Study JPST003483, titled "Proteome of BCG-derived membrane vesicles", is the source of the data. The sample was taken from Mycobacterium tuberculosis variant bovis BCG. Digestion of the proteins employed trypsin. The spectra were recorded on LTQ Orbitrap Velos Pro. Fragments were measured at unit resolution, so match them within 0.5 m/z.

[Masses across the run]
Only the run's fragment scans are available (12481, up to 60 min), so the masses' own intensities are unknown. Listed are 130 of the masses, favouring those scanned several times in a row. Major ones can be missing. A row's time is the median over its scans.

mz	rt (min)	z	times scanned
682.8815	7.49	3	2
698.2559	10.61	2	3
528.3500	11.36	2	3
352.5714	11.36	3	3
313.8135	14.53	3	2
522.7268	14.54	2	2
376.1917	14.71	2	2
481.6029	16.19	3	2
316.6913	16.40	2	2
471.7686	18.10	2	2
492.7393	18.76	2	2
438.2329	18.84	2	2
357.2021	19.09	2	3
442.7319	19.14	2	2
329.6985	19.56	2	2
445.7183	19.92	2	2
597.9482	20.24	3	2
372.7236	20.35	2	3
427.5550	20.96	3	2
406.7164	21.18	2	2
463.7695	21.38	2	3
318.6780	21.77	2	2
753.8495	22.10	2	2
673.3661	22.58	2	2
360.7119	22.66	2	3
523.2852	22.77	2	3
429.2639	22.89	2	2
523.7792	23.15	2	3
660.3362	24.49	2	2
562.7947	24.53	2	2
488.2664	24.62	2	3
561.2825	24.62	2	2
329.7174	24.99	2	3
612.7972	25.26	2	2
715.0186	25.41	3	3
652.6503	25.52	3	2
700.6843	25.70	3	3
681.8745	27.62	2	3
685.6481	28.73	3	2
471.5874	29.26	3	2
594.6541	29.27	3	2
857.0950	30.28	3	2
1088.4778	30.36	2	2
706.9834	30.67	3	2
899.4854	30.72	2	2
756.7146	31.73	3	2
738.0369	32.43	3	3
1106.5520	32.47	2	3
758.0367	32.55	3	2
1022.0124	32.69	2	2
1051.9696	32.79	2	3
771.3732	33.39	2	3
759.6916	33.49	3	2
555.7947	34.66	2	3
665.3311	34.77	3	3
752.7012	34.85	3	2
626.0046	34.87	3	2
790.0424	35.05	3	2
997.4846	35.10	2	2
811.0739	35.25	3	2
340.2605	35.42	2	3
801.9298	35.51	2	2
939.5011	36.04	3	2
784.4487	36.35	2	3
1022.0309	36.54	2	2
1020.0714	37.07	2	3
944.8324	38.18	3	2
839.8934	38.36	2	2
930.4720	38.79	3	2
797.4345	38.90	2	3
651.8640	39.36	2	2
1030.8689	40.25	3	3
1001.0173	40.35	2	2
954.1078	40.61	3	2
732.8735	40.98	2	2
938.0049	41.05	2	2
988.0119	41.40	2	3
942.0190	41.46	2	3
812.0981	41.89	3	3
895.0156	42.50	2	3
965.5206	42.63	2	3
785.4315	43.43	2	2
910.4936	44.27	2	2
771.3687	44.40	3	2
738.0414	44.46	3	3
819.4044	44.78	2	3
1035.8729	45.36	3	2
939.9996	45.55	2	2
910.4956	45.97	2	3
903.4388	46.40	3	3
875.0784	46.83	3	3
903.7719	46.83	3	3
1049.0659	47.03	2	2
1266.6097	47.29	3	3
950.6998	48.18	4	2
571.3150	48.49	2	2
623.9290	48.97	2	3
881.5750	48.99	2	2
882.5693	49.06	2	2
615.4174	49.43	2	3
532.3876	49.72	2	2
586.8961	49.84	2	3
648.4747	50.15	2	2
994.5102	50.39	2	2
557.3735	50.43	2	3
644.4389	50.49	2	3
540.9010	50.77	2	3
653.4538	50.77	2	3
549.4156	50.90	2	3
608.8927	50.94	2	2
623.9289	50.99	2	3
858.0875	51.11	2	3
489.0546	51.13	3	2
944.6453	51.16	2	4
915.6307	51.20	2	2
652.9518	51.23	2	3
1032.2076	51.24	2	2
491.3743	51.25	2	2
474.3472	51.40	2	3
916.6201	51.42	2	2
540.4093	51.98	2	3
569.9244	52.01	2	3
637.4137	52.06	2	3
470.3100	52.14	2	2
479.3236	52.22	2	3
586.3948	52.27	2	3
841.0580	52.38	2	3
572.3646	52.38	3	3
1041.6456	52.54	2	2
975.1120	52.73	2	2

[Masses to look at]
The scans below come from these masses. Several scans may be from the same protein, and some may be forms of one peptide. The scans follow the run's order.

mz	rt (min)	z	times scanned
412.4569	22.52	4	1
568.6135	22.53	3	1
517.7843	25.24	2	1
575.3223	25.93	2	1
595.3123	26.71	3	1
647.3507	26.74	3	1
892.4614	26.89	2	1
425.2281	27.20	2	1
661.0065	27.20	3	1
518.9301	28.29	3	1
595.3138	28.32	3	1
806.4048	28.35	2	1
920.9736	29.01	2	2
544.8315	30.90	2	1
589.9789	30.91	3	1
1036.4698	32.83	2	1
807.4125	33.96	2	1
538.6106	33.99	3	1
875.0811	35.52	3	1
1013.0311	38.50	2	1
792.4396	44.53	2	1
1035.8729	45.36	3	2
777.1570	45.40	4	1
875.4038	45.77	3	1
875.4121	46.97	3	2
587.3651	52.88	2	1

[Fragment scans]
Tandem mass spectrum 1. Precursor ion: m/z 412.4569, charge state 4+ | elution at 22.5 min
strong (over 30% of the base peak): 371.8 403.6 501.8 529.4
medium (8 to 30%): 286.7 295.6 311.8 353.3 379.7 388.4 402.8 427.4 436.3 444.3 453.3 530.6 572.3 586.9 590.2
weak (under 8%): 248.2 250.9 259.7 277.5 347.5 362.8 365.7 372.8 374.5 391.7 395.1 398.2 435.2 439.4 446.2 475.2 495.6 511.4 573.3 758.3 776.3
Assigned peaks: y7^2+ (371.8), y8^2+ (436.3), y9^2+ (529.4), y9^3+ (353.3), y10^2+ (586.9), b5 (475.2), b6 (590.2), b6^2+ (295.6), b7 (776.3), b8^2+ (453.3), y8-18^2+ (427.4), b6-18 (572.3), b7-18 (758.3), b7-18^2+ (379.7), b8-18^2+ (444.3), b4 or b7^2+ (388.4), b9^2+ or y13^3+ (501.8)
First choice: GSKDSDWEPVKEAAK
ID confidence: 99%
From: Type 1 encapsulin shell protein (enc, I6WZG6)

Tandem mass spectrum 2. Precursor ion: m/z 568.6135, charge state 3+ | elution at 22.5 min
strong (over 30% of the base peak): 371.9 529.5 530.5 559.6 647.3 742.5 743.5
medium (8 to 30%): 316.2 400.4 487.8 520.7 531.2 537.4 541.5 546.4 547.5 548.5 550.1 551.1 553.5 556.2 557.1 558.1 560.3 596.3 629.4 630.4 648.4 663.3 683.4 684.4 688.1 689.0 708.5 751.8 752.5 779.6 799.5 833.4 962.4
Compared with scan 1, the neutral mass is about 57.02 Da heavier. The peaks in common include scan 1's y7^2+ and y9^2+. Shifted by that mass: that scan's b6 to 647.3, b7 to 833.4.
Assigned peaks: y5 (546.4), y7 (742.5), y7^2+ (371.9), y9^2+ (529.5), y11^2+ (630.4), y12^2+ (688.1), b6 (647.3), b7 (833.4), b8 (962.4), b9^2+ (530.5), b12^2+ (708.5), b14^2+ (779.6), b6-18 (629.4), b6 isotope (648.4), y7 isotope (743.5)
First choice: [Carbamidomethyl]-GSKDSDWEPVKEAAK
ID confidence: 70%
From: Type 1 encapsulin shell protein (enc, I6WZG6), if the peptide is right

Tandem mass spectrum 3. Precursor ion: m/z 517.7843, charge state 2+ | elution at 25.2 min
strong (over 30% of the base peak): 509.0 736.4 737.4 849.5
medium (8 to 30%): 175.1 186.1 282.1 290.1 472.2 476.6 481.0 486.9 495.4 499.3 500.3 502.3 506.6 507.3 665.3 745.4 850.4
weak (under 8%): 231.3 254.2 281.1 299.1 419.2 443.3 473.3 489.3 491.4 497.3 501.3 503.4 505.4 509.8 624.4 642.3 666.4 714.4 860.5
Assigned peaks: y1 (175.1), y2 (290.1), y3 (419.2), y5 (665.3), y6 (736.4), y7 (849.5), b1 (186.1), b2 (299.1), b6 (745.4), b7 (860.5), b2-18 (281.1), b2-17 (282.1), b4-18 (499.3), b4-17 (500.3), a4 (489.3), p-18^2+ (509.0), b4-17 isotope (501.3), y5 isotope (666.4), y6 isotope (737.4), y7 isotope (850.4)
First choice: [Carbamidomethyl]-KLAFVEDR
ID confidence: 75%
Lower-ranked matches: K[Carbamidomethyl]LAFVEDR 15%
From: Type 1 encapsulin shell protein (enc, I6WZG6)

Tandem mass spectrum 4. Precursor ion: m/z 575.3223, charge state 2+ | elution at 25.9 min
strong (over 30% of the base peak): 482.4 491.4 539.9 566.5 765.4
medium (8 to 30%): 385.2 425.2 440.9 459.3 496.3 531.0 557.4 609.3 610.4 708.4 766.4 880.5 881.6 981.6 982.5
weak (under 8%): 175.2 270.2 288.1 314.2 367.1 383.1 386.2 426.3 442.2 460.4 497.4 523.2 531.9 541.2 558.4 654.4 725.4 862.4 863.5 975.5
Assigned peaks: y1 (175.2), y2 (288.1), y3 (425.2), y4 (496.3), y5 (609.3), y6 (708.4), y7 (765.4), y7^2+ (383.1), y8 (880.5), y8^2+ (440.9), y9 (981.6), y9^2+ (491.4), y10^2+ (539.9), b4 (385.2), b5 (442.2), b7 (654.4), b8 (725.4), b9 (862.4), b10 (975.5), y9-18^2+ (482.4), y10-18^2+ (531.0), b4-18 (367.1), b6-18 (523.2), p-18^2+ (566.5), b4 isotope (386.2), y3 isotope (426.3), y4 isotope (497.4), y5 isotope (610.4), y7 isotope (766.4), y8 isotope (881.6), y9 isotope (982.5)
First choice: APTN[Deamidated]GVIAHLR
ID confidence: 99%
From: Type 1 encapsulin shell protein (enc, I6WZG6)

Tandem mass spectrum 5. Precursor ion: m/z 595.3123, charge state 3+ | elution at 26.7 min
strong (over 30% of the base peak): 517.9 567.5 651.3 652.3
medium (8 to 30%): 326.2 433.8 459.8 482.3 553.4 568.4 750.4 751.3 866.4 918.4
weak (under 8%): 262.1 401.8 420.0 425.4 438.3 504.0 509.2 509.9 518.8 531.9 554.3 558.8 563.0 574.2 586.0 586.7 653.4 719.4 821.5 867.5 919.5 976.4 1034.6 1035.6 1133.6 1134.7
Assigned peaks: y2 (262.1), y5 (651.3), y5^2+ (326.2), y6 (750.4), y7 (821.5), y8 (918.4), y8^2+ (459.8), b7 (719.4), b8 (866.4), b8^2+ (433.8), b9^2+ (482.3), b10 (1034.6), b10^2+ (517.9), b11 (1133.6), b11^2+ (567.5), y5 isotope (652.3), y6 isotope (751.3), b8 isotope (867.5), y8 isotope (919.5), b10 isotope (1035.6), b11 isotope (1134.7)
First choice: AVAHIINM[Oxidation]PAVPYESR
ID confidence: 90%
From: Alpha-1,4-glucan:maltose-1-phosphate maltosyltransferase (glgE, P9WQ17)

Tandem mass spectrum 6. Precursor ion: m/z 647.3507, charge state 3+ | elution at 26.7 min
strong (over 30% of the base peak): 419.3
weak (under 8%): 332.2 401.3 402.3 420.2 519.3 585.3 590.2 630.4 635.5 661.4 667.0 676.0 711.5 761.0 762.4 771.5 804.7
Assigned peaks: b7 (771.5), b15^2+ (711.5), b16^2+ (761.0), y4-18 (402.3)
First choice: RVVDVSDPGGPVTAAVSTGR
ID confidence: 90%
From: Type 1 encapsulin shell protein (enc, I6WZG6)

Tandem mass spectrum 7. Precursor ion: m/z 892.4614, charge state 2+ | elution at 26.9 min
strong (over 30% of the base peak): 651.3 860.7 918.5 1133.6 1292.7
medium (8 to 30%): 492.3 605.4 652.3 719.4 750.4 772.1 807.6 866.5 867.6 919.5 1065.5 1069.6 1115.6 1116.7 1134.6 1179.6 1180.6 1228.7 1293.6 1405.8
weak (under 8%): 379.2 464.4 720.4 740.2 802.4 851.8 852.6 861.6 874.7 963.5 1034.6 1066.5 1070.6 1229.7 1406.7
The same neutral mass as scan 5, in a different charge state and at about the same time. Recurring here: scan 5's b7, b8, b10, b11, y5, y6 and y8.
Assigned peaks: y5 (651.3), y6 (750.4), y8 (918.5), y9 (1065.5), y10 (1179.6), y11 (1292.7), y12 (1405.8), y13^2+ (772.1), y14^2+ (807.6), b4 (379.2), b5 (492.3), b6 (605.4), b7 (719.4), b8 (866.5), b9 (963.5), b10 (1034.6), b11 (1133.6), b11-18 (1115.6), a5 (464.4), y5 isotope (652.3), b7 isotope (720.4), b8 isotope (867.6), y8 isotope (919.5), y9 isotope (1066.5), b11-18 isotope (1116.7), b11 isotope (1134.6), y10 isotope (1180.6), y11 isotope (1293.6), y12 isotope (1406.7)
First choice: AVAHIINM[Oxidation]PAVPYESR
ID confidence: 99%
From: Alpha-1,4-glucan:maltose-1-phosphate maltosyltransferase (glgE, P9WQ17)

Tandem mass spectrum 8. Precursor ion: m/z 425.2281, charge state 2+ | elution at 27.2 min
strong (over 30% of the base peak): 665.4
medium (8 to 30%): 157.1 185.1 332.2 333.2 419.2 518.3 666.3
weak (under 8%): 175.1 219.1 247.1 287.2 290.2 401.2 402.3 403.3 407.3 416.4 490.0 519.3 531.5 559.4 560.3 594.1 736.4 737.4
Assigned peaks: y1 (175.1), y2 (290.2), y3 (419.2), y4 (518.3), y5 (665.4), y5^2+ (333.2), y6 (736.4), b2 (185.1), b3 (332.2), b5 (560.3), y3-18 (401.2), a4 (403.3), y1-18 or a2 (157.1), p-18^2+ (416.4), y4 isotope (519.3), y5 isotope (666.3), y6 isotope (737.4)
First choice: LAFVEDR
ID confidence: 99%
From: Type 1 encapsulin shell protein (enc, I6WZG6)

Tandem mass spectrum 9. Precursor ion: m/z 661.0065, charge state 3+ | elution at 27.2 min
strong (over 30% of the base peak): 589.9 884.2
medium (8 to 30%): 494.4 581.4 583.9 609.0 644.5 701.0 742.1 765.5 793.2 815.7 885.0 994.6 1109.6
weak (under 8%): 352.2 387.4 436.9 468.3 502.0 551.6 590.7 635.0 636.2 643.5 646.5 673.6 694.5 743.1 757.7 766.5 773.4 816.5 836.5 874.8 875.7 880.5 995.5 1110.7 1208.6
Assigned peaks: y4 (468.3), y5 (581.4), y6 (694.5), y7 (765.5), y8 (880.5), y9 (994.6), y10 (1109.6), y11 (1208.6), y12^2+ (673.6), y13^2+ (742.1), y14^2+ (815.7), y15^2+ (884.2), y15^3+ (589.9), b3 (352.2), b6 (773.4), b6^2+ (387.4), b7^2+ (436.9), b8^2+ (494.4), b9^2+ (551.6), b10^2+ (609.0), b11^2+ (644.5), b12^2+ (701.0), b13^2+ (757.7), b14^2+ (793.2), y7 isotope (766.5), y9 isotope (995.5), y10 isotope (1110.7)
First choice: TIHFHHVDNDALLAYSK
ID confidence: 99%
From: Alpha-1,4-glucan:maltose-1-phosphate maltosyltransferase (glgE, P9WQ17)

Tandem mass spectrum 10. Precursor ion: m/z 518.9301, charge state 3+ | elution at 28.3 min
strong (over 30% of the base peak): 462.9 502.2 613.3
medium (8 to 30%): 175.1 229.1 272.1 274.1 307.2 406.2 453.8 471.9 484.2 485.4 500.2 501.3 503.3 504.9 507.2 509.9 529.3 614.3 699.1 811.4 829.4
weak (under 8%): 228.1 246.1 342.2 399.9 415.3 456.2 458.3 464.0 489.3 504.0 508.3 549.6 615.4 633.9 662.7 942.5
Assigned peaks: y1 (175.1), y2 (272.1), y5 (613.3), y5^2+ (307.2), y13^2+ (699.1), b3 (246.1), b9 (829.4), b9^2+ (415.3), b10 (942.5), b10^2+ (471.9), b3-18 (228.1), b9-18 (811.4), b10-18^2+ (462.9), y5 isotope (614.3)
First choice: SASSNPALTLPEDPR
ID confidence: 98%
From: Type 1 encapsulin shell protein (enc, I6WZG6)

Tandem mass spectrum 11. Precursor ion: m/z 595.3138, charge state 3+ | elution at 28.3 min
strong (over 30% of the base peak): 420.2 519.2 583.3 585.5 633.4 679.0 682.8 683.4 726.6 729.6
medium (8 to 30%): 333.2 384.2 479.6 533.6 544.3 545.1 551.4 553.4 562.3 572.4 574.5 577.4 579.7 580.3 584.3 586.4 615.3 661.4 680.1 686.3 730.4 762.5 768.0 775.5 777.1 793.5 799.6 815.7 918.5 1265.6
Relative to scan 6, the neutral mass is about 156.11 Da lighter. Shifted by that mass, divided by the ion's charge: that scan's b7 to 615.3 (b6 here), b15^2+ to 633.4 (b14^2+ here), b16^2+ to 682.8 (b15^2+ here).
Assigned peaks: y3 (333.2), y4 (420.2), y5 (519.2), y7 (661.4), y8 (762.5), y10^2+ (479.6), y13^2+ (585.5), y15^2+ (686.3), y17^2+ (793.5), b6 (615.3), b12^2+ (562.3), b14 (1265.6), b14^2+ (633.4), b15^2+ (682.8), b16^2+ (726.6), b17^2+ (777.1), y6-18 (572.4), b12-18^2+ (553.4), b17-18^2+ (768.0)
First choice: VVDVSDPGGPVTAAVSTGR
ID confidence: 99%
From: Type 1 encapsulin shell protein (enc, I6WZG6)

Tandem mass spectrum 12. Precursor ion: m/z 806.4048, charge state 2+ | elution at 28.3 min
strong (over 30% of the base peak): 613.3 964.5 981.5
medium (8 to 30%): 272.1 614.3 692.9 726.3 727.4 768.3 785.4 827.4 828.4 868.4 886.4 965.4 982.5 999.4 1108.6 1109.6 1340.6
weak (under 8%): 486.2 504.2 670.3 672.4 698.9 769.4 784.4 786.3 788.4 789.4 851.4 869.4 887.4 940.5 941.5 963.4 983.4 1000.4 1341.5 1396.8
Relative to scan 10, this peptide measures about 57.03 Da heavier. Shared peaks include that scan's y2, y5 and y13^2+. Shifted by that mass: scan 10's b9 to 886.4, b10 to 999.4.
Assigned peaks: y2 (272.1), y5 (613.3), y6 (726.3), y7 (827.4), y8 (940.5), y10 (1108.6), y13 (1396.8), y13^2+ (698.9), b5 (504.2), b7 (672.4), b8 (785.4), b9 (886.4), b10 (999.4), b13 (1340.6), b5-18 (486.2), b8-17 (768.3), b9-18 (868.4), b10-18 (981.5), y5 isotope (614.3), y6 isotope (727.4), b8-17 isotope (769.4), b8 isotope (786.3), y7 isotope (828.4), b9 isotope (887.4), y8 isotope (941.5), b10 isotope (1000.4), y10 isotope (1109.6), b13 isotope (1341.5)
First choice: [Carbamidomethyl]-SASSNPALTLPEDPR
ID confidence: 70%
From: Type 1 encapsulin shell protein (enc, I6WZG6), if the peptide is right

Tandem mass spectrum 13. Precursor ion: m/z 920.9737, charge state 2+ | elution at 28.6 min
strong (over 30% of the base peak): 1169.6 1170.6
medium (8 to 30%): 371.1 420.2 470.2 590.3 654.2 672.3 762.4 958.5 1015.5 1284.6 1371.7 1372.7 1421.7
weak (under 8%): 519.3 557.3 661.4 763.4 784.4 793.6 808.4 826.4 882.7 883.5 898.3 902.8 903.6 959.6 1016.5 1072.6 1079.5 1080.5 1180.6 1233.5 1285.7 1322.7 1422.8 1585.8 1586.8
Compared with scan 11, this peptide measures about 57.01 Da heavier. Recurring here: that scan's y4, y5, y7, y8 and y17^2+. Moved by the same mass: that scan's b6 to 672.3, b14 to 1322.7.
Assigned peaks: y4 (420.2), y5 (519.3), y6 (590.3), y7 (661.4), y8 (762.4), y10 (958.5), y11 (1015.5), y12 (1072.6), y13 (1169.6), y14 (1284.6), y15 (1371.7), y17 (1585.8), y17^2+ (793.6), b3 (371.1), b4 (470.2), b5 (557.3), b6 (672.3), b8 (826.4), b9 (883.5), b11 (1079.5), b12 (1180.6), b14 (1322.7), b15 (1421.7), y17-18^2+ (784.4), b6-18 (654.2), b8-18 (808.4), b13-18 (1233.5), y8 isotope (763.4), y10 isotope (959.6), y11 isotope (1016.5), b11 isotope (1080.5), y13 isotope (1170.6), y14 isotope (1285.7), y15 isotope (1372.7), b15 isotope (1422.8), y17 isotope (1586.8)
First choice: [Carbamidomethyl]-VVDVSDPGGPVTAAVSTGR
ID confidence: 70%
From: Type 1 encapsulin shell protein (enc, I6WZG6), if the peptide is right

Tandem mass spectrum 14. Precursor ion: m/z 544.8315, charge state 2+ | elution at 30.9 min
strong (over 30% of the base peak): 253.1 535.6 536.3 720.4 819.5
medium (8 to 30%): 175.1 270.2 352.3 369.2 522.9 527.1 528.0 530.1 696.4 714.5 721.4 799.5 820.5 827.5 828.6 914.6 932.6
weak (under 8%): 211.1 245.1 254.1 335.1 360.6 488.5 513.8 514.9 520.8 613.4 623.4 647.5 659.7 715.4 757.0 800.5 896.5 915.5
Assigned peaks: y1 (175.1), y5 (623.4), y6 (720.4), y6^2+ (360.6), y7 (819.5), y8^2+ (488.5), b2 (270.2), b3 (369.2), b5 (613.4), b6 (714.5), b7 (827.5), b8 (914.6), y2-17 (245.1), b2-17 (253.1), b3-17 (352.3), b6-18 (696.4), b8-18 (896.5), a7 (799.5), p-18^2+ (535.6), b6 isotope (715.4), y6 isotope (721.4), y7 isotope (820.5), b7 isotope (828.6), b8 isotope (915.5)
First choice: LRVPFTLSR
ID confidence: 99%
From: Type 1 encapsulin shell protein (enc, I6WZG6)

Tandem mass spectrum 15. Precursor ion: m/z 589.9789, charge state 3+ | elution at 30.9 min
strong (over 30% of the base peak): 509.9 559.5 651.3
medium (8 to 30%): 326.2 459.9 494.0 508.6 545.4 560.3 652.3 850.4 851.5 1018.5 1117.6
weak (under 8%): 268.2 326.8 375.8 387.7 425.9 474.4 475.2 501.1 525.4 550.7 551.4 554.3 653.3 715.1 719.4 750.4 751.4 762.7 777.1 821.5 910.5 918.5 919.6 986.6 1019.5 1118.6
Against scan 7, the neutral mass is about 15.99 Da lighter. Recurring here: scan 7's b7, y5, y6 and y8. Moved by the same mass: that scan's b8 to 850.4, b10 to 1018.5, b11 to 1117.6.
Assigned peaks: y4 (554.3), y5 (651.3), y5^2+ (326.2), y6 (750.4), y6^2+ (375.8), y7 (821.5), y8 (918.5), y8^2+ (459.9), y9^2+ (525.4), b7 (719.4), b8 (850.4), b8^2+ (425.9), b10 (1018.5), b11 (1117.6), b11^2+ (559.5), b10^2+ or y13^3+ (509.9), y5 isotope (652.3), y6 isotope (751.4), b8 isotope (851.5), y8 isotope (919.6), b10 isotope (1019.5), b11 isotope (1118.6)
First choice: AVAHIINMPAVPYESR
ID confidence: 90%
From: Alpha-1,4-glucan:maltose-1-phosphate maltosyltransferase (glgE, P9WQ17)

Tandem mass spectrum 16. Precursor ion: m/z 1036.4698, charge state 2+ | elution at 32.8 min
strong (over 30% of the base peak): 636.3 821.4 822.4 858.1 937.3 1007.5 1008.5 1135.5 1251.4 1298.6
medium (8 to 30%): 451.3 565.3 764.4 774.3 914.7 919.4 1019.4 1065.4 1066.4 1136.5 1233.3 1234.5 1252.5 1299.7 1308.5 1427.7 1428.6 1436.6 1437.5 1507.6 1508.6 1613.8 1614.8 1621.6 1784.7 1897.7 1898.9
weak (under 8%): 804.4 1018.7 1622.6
Assigned peaks: y3 (451.3), y4 (565.3), y5 (636.3), y6 (764.4), y7 (821.4), y8 (1007.5), y9 (1135.5), y10 (1298.6), y11 (1427.7), y13 (1613.8), y14^2+ (858.1), y15^2+ (914.7), b7 (774.3), b8 (937.3), b9 (1065.4), b10 (1251.4), b11 (1308.5), b12 (1436.6), b13 (1507.6), b14 (1621.6), b15 (1784.7), b16 (1897.7), y7-17 (804.4), b8-18 (919.4), y7 isotope (822.4), y8 isotope (1008.5), b9 isotope (1066.4), y9 isotope (1136.5), b10 isotope (1252.5), y10 isotope (1299.7), y11 isotope (1428.6), b12 isotope (1437.5), b13 isotope (1508.6), y13 isotope (1614.8), b14 isotope (1622.6), b16 isotope (1898.9)
First choice: DEITGEEYQWGQANYIR
ID confidence: 99%
From: Alpha-1,4-glucan:maltose-1-phosphate maltosyltransferase (glgE, P9WQ17)

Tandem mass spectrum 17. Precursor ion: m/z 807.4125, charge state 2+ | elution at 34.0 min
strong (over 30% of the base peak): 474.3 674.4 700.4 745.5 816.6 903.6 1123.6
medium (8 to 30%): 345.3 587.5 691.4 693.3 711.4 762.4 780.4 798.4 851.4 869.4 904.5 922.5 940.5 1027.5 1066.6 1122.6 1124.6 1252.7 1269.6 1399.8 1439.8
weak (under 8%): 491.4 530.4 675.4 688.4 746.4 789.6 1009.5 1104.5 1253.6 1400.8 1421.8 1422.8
Assigned peaks: y3 (345.3), y4 (474.3), y5 (587.5), y6 (674.4), y7 (745.5), y8 (816.6), y9 (903.6), y10 (1066.6), y11 (1123.6), y12 (1252.7), y13 (1399.8), y13^2+ (700.4), b4 (491.4), b6 (711.4), b8 (869.4), b9 (940.5), b10 (1027.5), b12 (1269.6), b14 (1439.8), y13-18^2+ (691.4), b5-18 (530.4), b6-18 (693.3), b7-18 (780.4), b8-18 (851.4), b9-18 (922.5), b10-18 (1009.5), b11-18 (1122.6), b14-18 (1421.8), y6 isotope (675.4), y7 isotope (746.4), y9 isotope (904.5), y11 isotope (1124.6), y12 isotope (1253.6), y13 isotope (1400.8)
First choice: TIFEGYSAASIEGIR
ID confidence: 99%
From: Type 1 encapsulin shell protein (enc, I6WZG6)

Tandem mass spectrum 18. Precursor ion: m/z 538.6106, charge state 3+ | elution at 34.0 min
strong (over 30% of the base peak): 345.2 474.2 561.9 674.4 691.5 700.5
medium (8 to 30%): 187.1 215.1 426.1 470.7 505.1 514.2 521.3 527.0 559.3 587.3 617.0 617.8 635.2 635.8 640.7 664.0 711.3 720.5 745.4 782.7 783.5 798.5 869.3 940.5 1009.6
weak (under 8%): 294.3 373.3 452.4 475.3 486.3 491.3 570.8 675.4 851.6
The same neutral mass as scan 17, in a different charge state and at about the same time. Shared peaks include scan 17's b8, b9, y3, y4, y5, y6, y7 and y13^2+.
Assigned peaks: y3 (345.2), y4 (474.2), y5 (587.3), y5^2+ (294.3), y6 (674.4), y7 (745.4), y7^2+ (373.3), y9^2+ (452.4), y13^2+ (700.5), b2 (215.1), b4 (491.3), b6 (711.3), b8 (869.3), b9 (940.5), b9^2+ (470.7), b10^2+ (514.2), b11^2+ (570.8), b12^2+ (635.2), b13^2+ (664.0), b14^2+ (720.5), y13-18^2+ (691.5), b8-18^2+ (426.1), b11-18^2+ (561.9), a2 (187.1), b7 or y8-18 (798.5), y4 isotope (475.3), y6 isotope (675.4)
First choice: TIFEGYSAASIEGIR
ID confidence: 99%
From: Type 1 encapsulin shell protein (enc, I6WZG6)

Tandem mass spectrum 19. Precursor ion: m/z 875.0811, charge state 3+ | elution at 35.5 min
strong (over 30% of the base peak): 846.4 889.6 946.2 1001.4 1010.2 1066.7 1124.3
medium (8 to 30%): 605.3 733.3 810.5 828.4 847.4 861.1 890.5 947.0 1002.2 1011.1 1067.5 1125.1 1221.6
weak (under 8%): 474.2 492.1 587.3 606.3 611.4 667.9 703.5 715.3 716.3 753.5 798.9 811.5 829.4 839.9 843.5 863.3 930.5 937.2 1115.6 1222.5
Assigned peaks: y7 (843.5), y8 (930.5), y9 (1001.4), y11 (1221.6), y11^2+ (611.4), y13^2+ (703.5), y15^2+ (810.5), y16^2+ (861.1), y17^2+ (889.6), y18^2+ (946.2), y19^2+ (1010.2), y20^2+ (1066.7), y21^2+ (1124.3), b5 (492.1), b6 (605.3), b7 (733.3), b8 (846.4), b5-18 (474.2), b6-18 (587.3), b7-18 (715.3), b7-17 (716.3), b8-18 (828.4), b6 isotope (606.3), y11 isotope (1222.5)
First choice: GGDFDLQLGTDVAIGYASHDTDTVR
ID confidence: 99%
From: Type 1 encapsulin shell protein (enc, I6WZG6)

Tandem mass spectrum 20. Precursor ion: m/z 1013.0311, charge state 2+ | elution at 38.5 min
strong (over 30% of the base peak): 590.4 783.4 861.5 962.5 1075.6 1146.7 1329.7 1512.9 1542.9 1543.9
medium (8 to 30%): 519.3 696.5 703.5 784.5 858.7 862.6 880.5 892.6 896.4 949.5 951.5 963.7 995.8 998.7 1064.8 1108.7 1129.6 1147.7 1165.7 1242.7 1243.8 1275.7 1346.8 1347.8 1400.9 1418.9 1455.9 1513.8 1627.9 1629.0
Assigned peaks: y6 (696.5), y7 (783.4), y8 (896.4), y10 (1108.7), y13 (1455.9), y14 (1512.9), y15 (1627.9), y17^2+ (892.6), b11 (1129.6), b12 (1242.7), b13 (1329.7), b14 (1400.9), y7 isotope (784.5), b12 isotope (1243.8), y14 isotope (1513.8), y15 isotope (1629.0)
First choice: [Carbamidomethyl]-LAGVDGPYSVLLSADVYTK
ID confidence: 60%
From: Type 1 encapsulin shell protein (enc, I6WZG6), if the peptide is right

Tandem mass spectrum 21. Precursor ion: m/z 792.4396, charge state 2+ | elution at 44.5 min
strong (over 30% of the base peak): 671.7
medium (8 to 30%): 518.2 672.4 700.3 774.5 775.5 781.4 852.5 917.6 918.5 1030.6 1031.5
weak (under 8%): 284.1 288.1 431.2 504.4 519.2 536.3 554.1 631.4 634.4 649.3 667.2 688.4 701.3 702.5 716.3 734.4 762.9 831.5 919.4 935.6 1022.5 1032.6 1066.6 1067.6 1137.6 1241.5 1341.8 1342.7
Assigned peaks: y2 (288.1), y3 (431.2), y4 (518.2), y5 (631.4), y6 (702.5), y8 (917.6), y9 (1030.6), y12 (1341.8), y12^2+ (671.7), b6 (667.2), b10 (1066.6), b5-18 (536.3), b6-18 (649.3), b9-18 (935.6)
First choice: EIPDVISQALSE[Methyl]LR
ID confidence: 85%
From: Type 1 encapsulin shell protein (enc, I6WZG6)

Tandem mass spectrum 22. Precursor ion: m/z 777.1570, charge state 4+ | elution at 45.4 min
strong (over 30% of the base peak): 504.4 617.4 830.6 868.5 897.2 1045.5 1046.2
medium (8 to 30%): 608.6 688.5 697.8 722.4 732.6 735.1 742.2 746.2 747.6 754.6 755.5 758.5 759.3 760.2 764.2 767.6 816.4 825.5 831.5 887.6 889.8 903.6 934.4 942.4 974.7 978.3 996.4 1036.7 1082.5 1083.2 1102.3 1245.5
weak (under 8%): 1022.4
Assigned peaks: y4 (504.4), y5 (617.4), y6 (688.5), y7 (816.4), y8 (903.6), y16^3+ (608.6), y19^2+ (1082.5), y19^3+ (722.4), y24^3+ (887.6), b10 (942.4), b19^2+ (996.4), b20^2+ (1045.5), b21^2+ (1102.3), b24^2+ (1245.5), b11-17 (1022.4), b20-18^2+ (1036.7)
First choice: SASSNPALTLPEDPREIPDVISQALSELR
ID confidence: 90%
From: Type 1 encapsulin shell protein (enc, I6WZG6)

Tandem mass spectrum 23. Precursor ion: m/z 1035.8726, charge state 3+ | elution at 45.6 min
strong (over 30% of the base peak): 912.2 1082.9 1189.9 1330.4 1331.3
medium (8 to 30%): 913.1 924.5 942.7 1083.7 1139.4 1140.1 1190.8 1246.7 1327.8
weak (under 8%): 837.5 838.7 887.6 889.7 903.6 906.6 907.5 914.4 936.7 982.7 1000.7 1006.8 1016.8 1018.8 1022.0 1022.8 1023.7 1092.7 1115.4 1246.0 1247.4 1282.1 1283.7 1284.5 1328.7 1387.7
Same neutral mass as scan 22, in a different charge state and at about the same time. Shared peaks include that scan's b10, y8 and y19^2+.
Assigned peaks: y8 (903.6), y9 (1016.8), y12 (1327.8), y16^2+ (912.2), y19^2+ (1082.9), y20^2+ (1139.4), y21^2+ (1189.9), y22^2+ (1246.7), y24^2+ (1330.4), b10 (942.7), b13 (1283.7), b10-18 (924.5), b13 isotope (1284.5), y12 isotope (1328.7)
First choice: SASSNPALTLPEDPREIPDVISQALSELR
ID confidence: 90%
From: Type 1 encapsulin shell protein (enc, I6WZG6)

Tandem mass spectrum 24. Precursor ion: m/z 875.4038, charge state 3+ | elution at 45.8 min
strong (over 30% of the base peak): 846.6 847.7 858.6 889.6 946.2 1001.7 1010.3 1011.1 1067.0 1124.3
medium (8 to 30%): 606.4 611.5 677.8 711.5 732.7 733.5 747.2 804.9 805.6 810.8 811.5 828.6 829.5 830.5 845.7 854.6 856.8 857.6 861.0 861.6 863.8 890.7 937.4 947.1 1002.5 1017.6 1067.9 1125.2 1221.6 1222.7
Assigned peaks: y9 (1001.7), y11 (1221.6), y11^2+ (611.5), y15^2+ (810.8), y16^2+ (861.0), y17^2+ (889.6), y18^2+ (946.2), y20^2+ (1067.0), y24^3+ (856.8), b8 (847.7), b20^2+ (1017.6), b8-18 (829.5), y9 isotope (1002.5), y11 isotope (1222.7)
First choice: GGDFDLQ[Deamidated]LGTDVAIGYASHDTDTVR
ID confidence: 30%
Lower-ranked matches: GGDFDLQLGTDVAIGYASHDTDTVR selected as M+1 30%
From: Type 1 encapsulin shell protein (enc, I6WZG6), if the peptide is right

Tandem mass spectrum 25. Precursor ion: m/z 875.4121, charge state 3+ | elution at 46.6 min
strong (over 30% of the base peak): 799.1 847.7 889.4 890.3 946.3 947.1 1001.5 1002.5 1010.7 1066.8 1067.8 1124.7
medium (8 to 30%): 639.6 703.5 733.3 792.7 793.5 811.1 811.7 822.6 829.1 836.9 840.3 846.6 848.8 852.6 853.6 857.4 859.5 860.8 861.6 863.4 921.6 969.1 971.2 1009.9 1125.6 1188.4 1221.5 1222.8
Assigned peaks: y9 (1001.5), y11 (1221.5), y13^2+ (703.5), y16^2+ (860.8), y17^2+ (889.4), y18^2+ (946.3), y19^2+ (1009.9), y20^2+ (1066.8), y22^3+ (799.1), b7 (733.3), b8 (846.6), b17^2+ (847.7)
First choice: GGDFDLQLGTDVAIGYASHDTDTVR selected as M+1
ID confidence: 75%
Lower-ranked matches: GGDFDLQ[Deamidated]LGTDVAIGYASHDTDTVR 5%
From: Type 1 encapsulin shell protein (enc, I6WZG6), if the peptide is right

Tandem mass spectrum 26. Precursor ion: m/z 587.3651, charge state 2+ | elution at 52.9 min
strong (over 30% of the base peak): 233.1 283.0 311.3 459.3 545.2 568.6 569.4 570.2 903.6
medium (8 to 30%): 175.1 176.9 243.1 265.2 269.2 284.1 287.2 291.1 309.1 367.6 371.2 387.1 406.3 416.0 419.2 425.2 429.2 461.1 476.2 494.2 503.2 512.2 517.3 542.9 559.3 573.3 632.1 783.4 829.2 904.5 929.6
Assigned peaks: none
First choice: unknown

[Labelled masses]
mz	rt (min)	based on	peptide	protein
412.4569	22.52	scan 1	GSKDSDWEPVKEAAK	enc
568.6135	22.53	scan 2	[Carbamidomethyl]-GSKDSDWEPVKEAAK (uncertain)	enc, if the peptide is right
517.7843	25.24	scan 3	[Carbamidomethyl]-KLAFVEDR (site uncertain)	enc
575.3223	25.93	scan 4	APTN[Deamidated]GVIAHLR	enc
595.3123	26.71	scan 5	AVAHIINM[Oxidation]PAVPYESR	glgE
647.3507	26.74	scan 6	RVVDVSDPGGPVTAAVSTGR	enc
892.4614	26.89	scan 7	AVAHIINM[Oxidation]PAVPYESR	glgE
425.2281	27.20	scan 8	LAFVEDR	enc
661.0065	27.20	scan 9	TIHFHHVDNDALLAYSK	glgE
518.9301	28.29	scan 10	SASSNPALTLPEDPR	enc
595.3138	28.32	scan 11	VVDVSDPGGPVTAAVSTGR	enc
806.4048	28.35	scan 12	[Carbamidomethyl]-SASSNPALTLPEDPR (uncertain)	enc, if the peptide is right
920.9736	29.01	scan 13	[Carbamidomethyl]-VVDVSDPGGPVTAAVSTGR (uncertain)	enc, if the peptide is right
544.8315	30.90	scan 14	LRVPFTLSR	enc
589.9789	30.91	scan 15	AVAHIINMPAVPYESR	glgE
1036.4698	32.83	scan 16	DEITGEEYQWGQANYIR	glgE
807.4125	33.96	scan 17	TIFEGYSAASIEGIR	enc
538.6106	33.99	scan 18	TIFEGYSAASIEGIR	enc
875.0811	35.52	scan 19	GGDFDLQLGTDVAIGYASHDTDTVR	enc
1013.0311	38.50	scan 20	[Carbamidomethyl]-LAGVDGPYSVLLSADVYTK (uncertain)	enc, if the peptide is right
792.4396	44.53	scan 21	EIPDVISQALSE[Methyl]LR	enc
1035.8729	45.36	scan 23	SASSNPALTLPEDPREIPDVISQALSELR	enc
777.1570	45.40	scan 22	SASSNPALTLPEDPREIPDVISQALSELR	enc
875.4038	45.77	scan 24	GGDFDLQ[Deamidated]LGTDVAIGYASHDTDTVR (only a guess)	enc, if the peptide is right
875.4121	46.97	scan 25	GGDFDLQLGTDVAIGYASHDTDTVR selected as M+1 (uncertain)	enc, if the peptide is right
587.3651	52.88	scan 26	unlabelled	-

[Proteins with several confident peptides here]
- Scans 1, 3, 4, 6, 8, 10, 11, 14, 17, 18, 19, 21, 22 and 23: 12 peptides of Type 1 encapsulin shell protein (enc, I6WZG6). These scans cover residues 35-54, 60-70, 78-86, 95-161 and 219-243 of its 265 residues. Scans 2, 12, 13, 20, 24 and 25 may belong here too.
- Scans 5, 7, 9, 15 and 16: 3 peptides of Alpha-1,4-glucan:maltose-1-phosphate maltosyltransferase (glgE, P9WQ17). These scans cover residues 597-613, 657-673 and 679-694 of its 701 residues.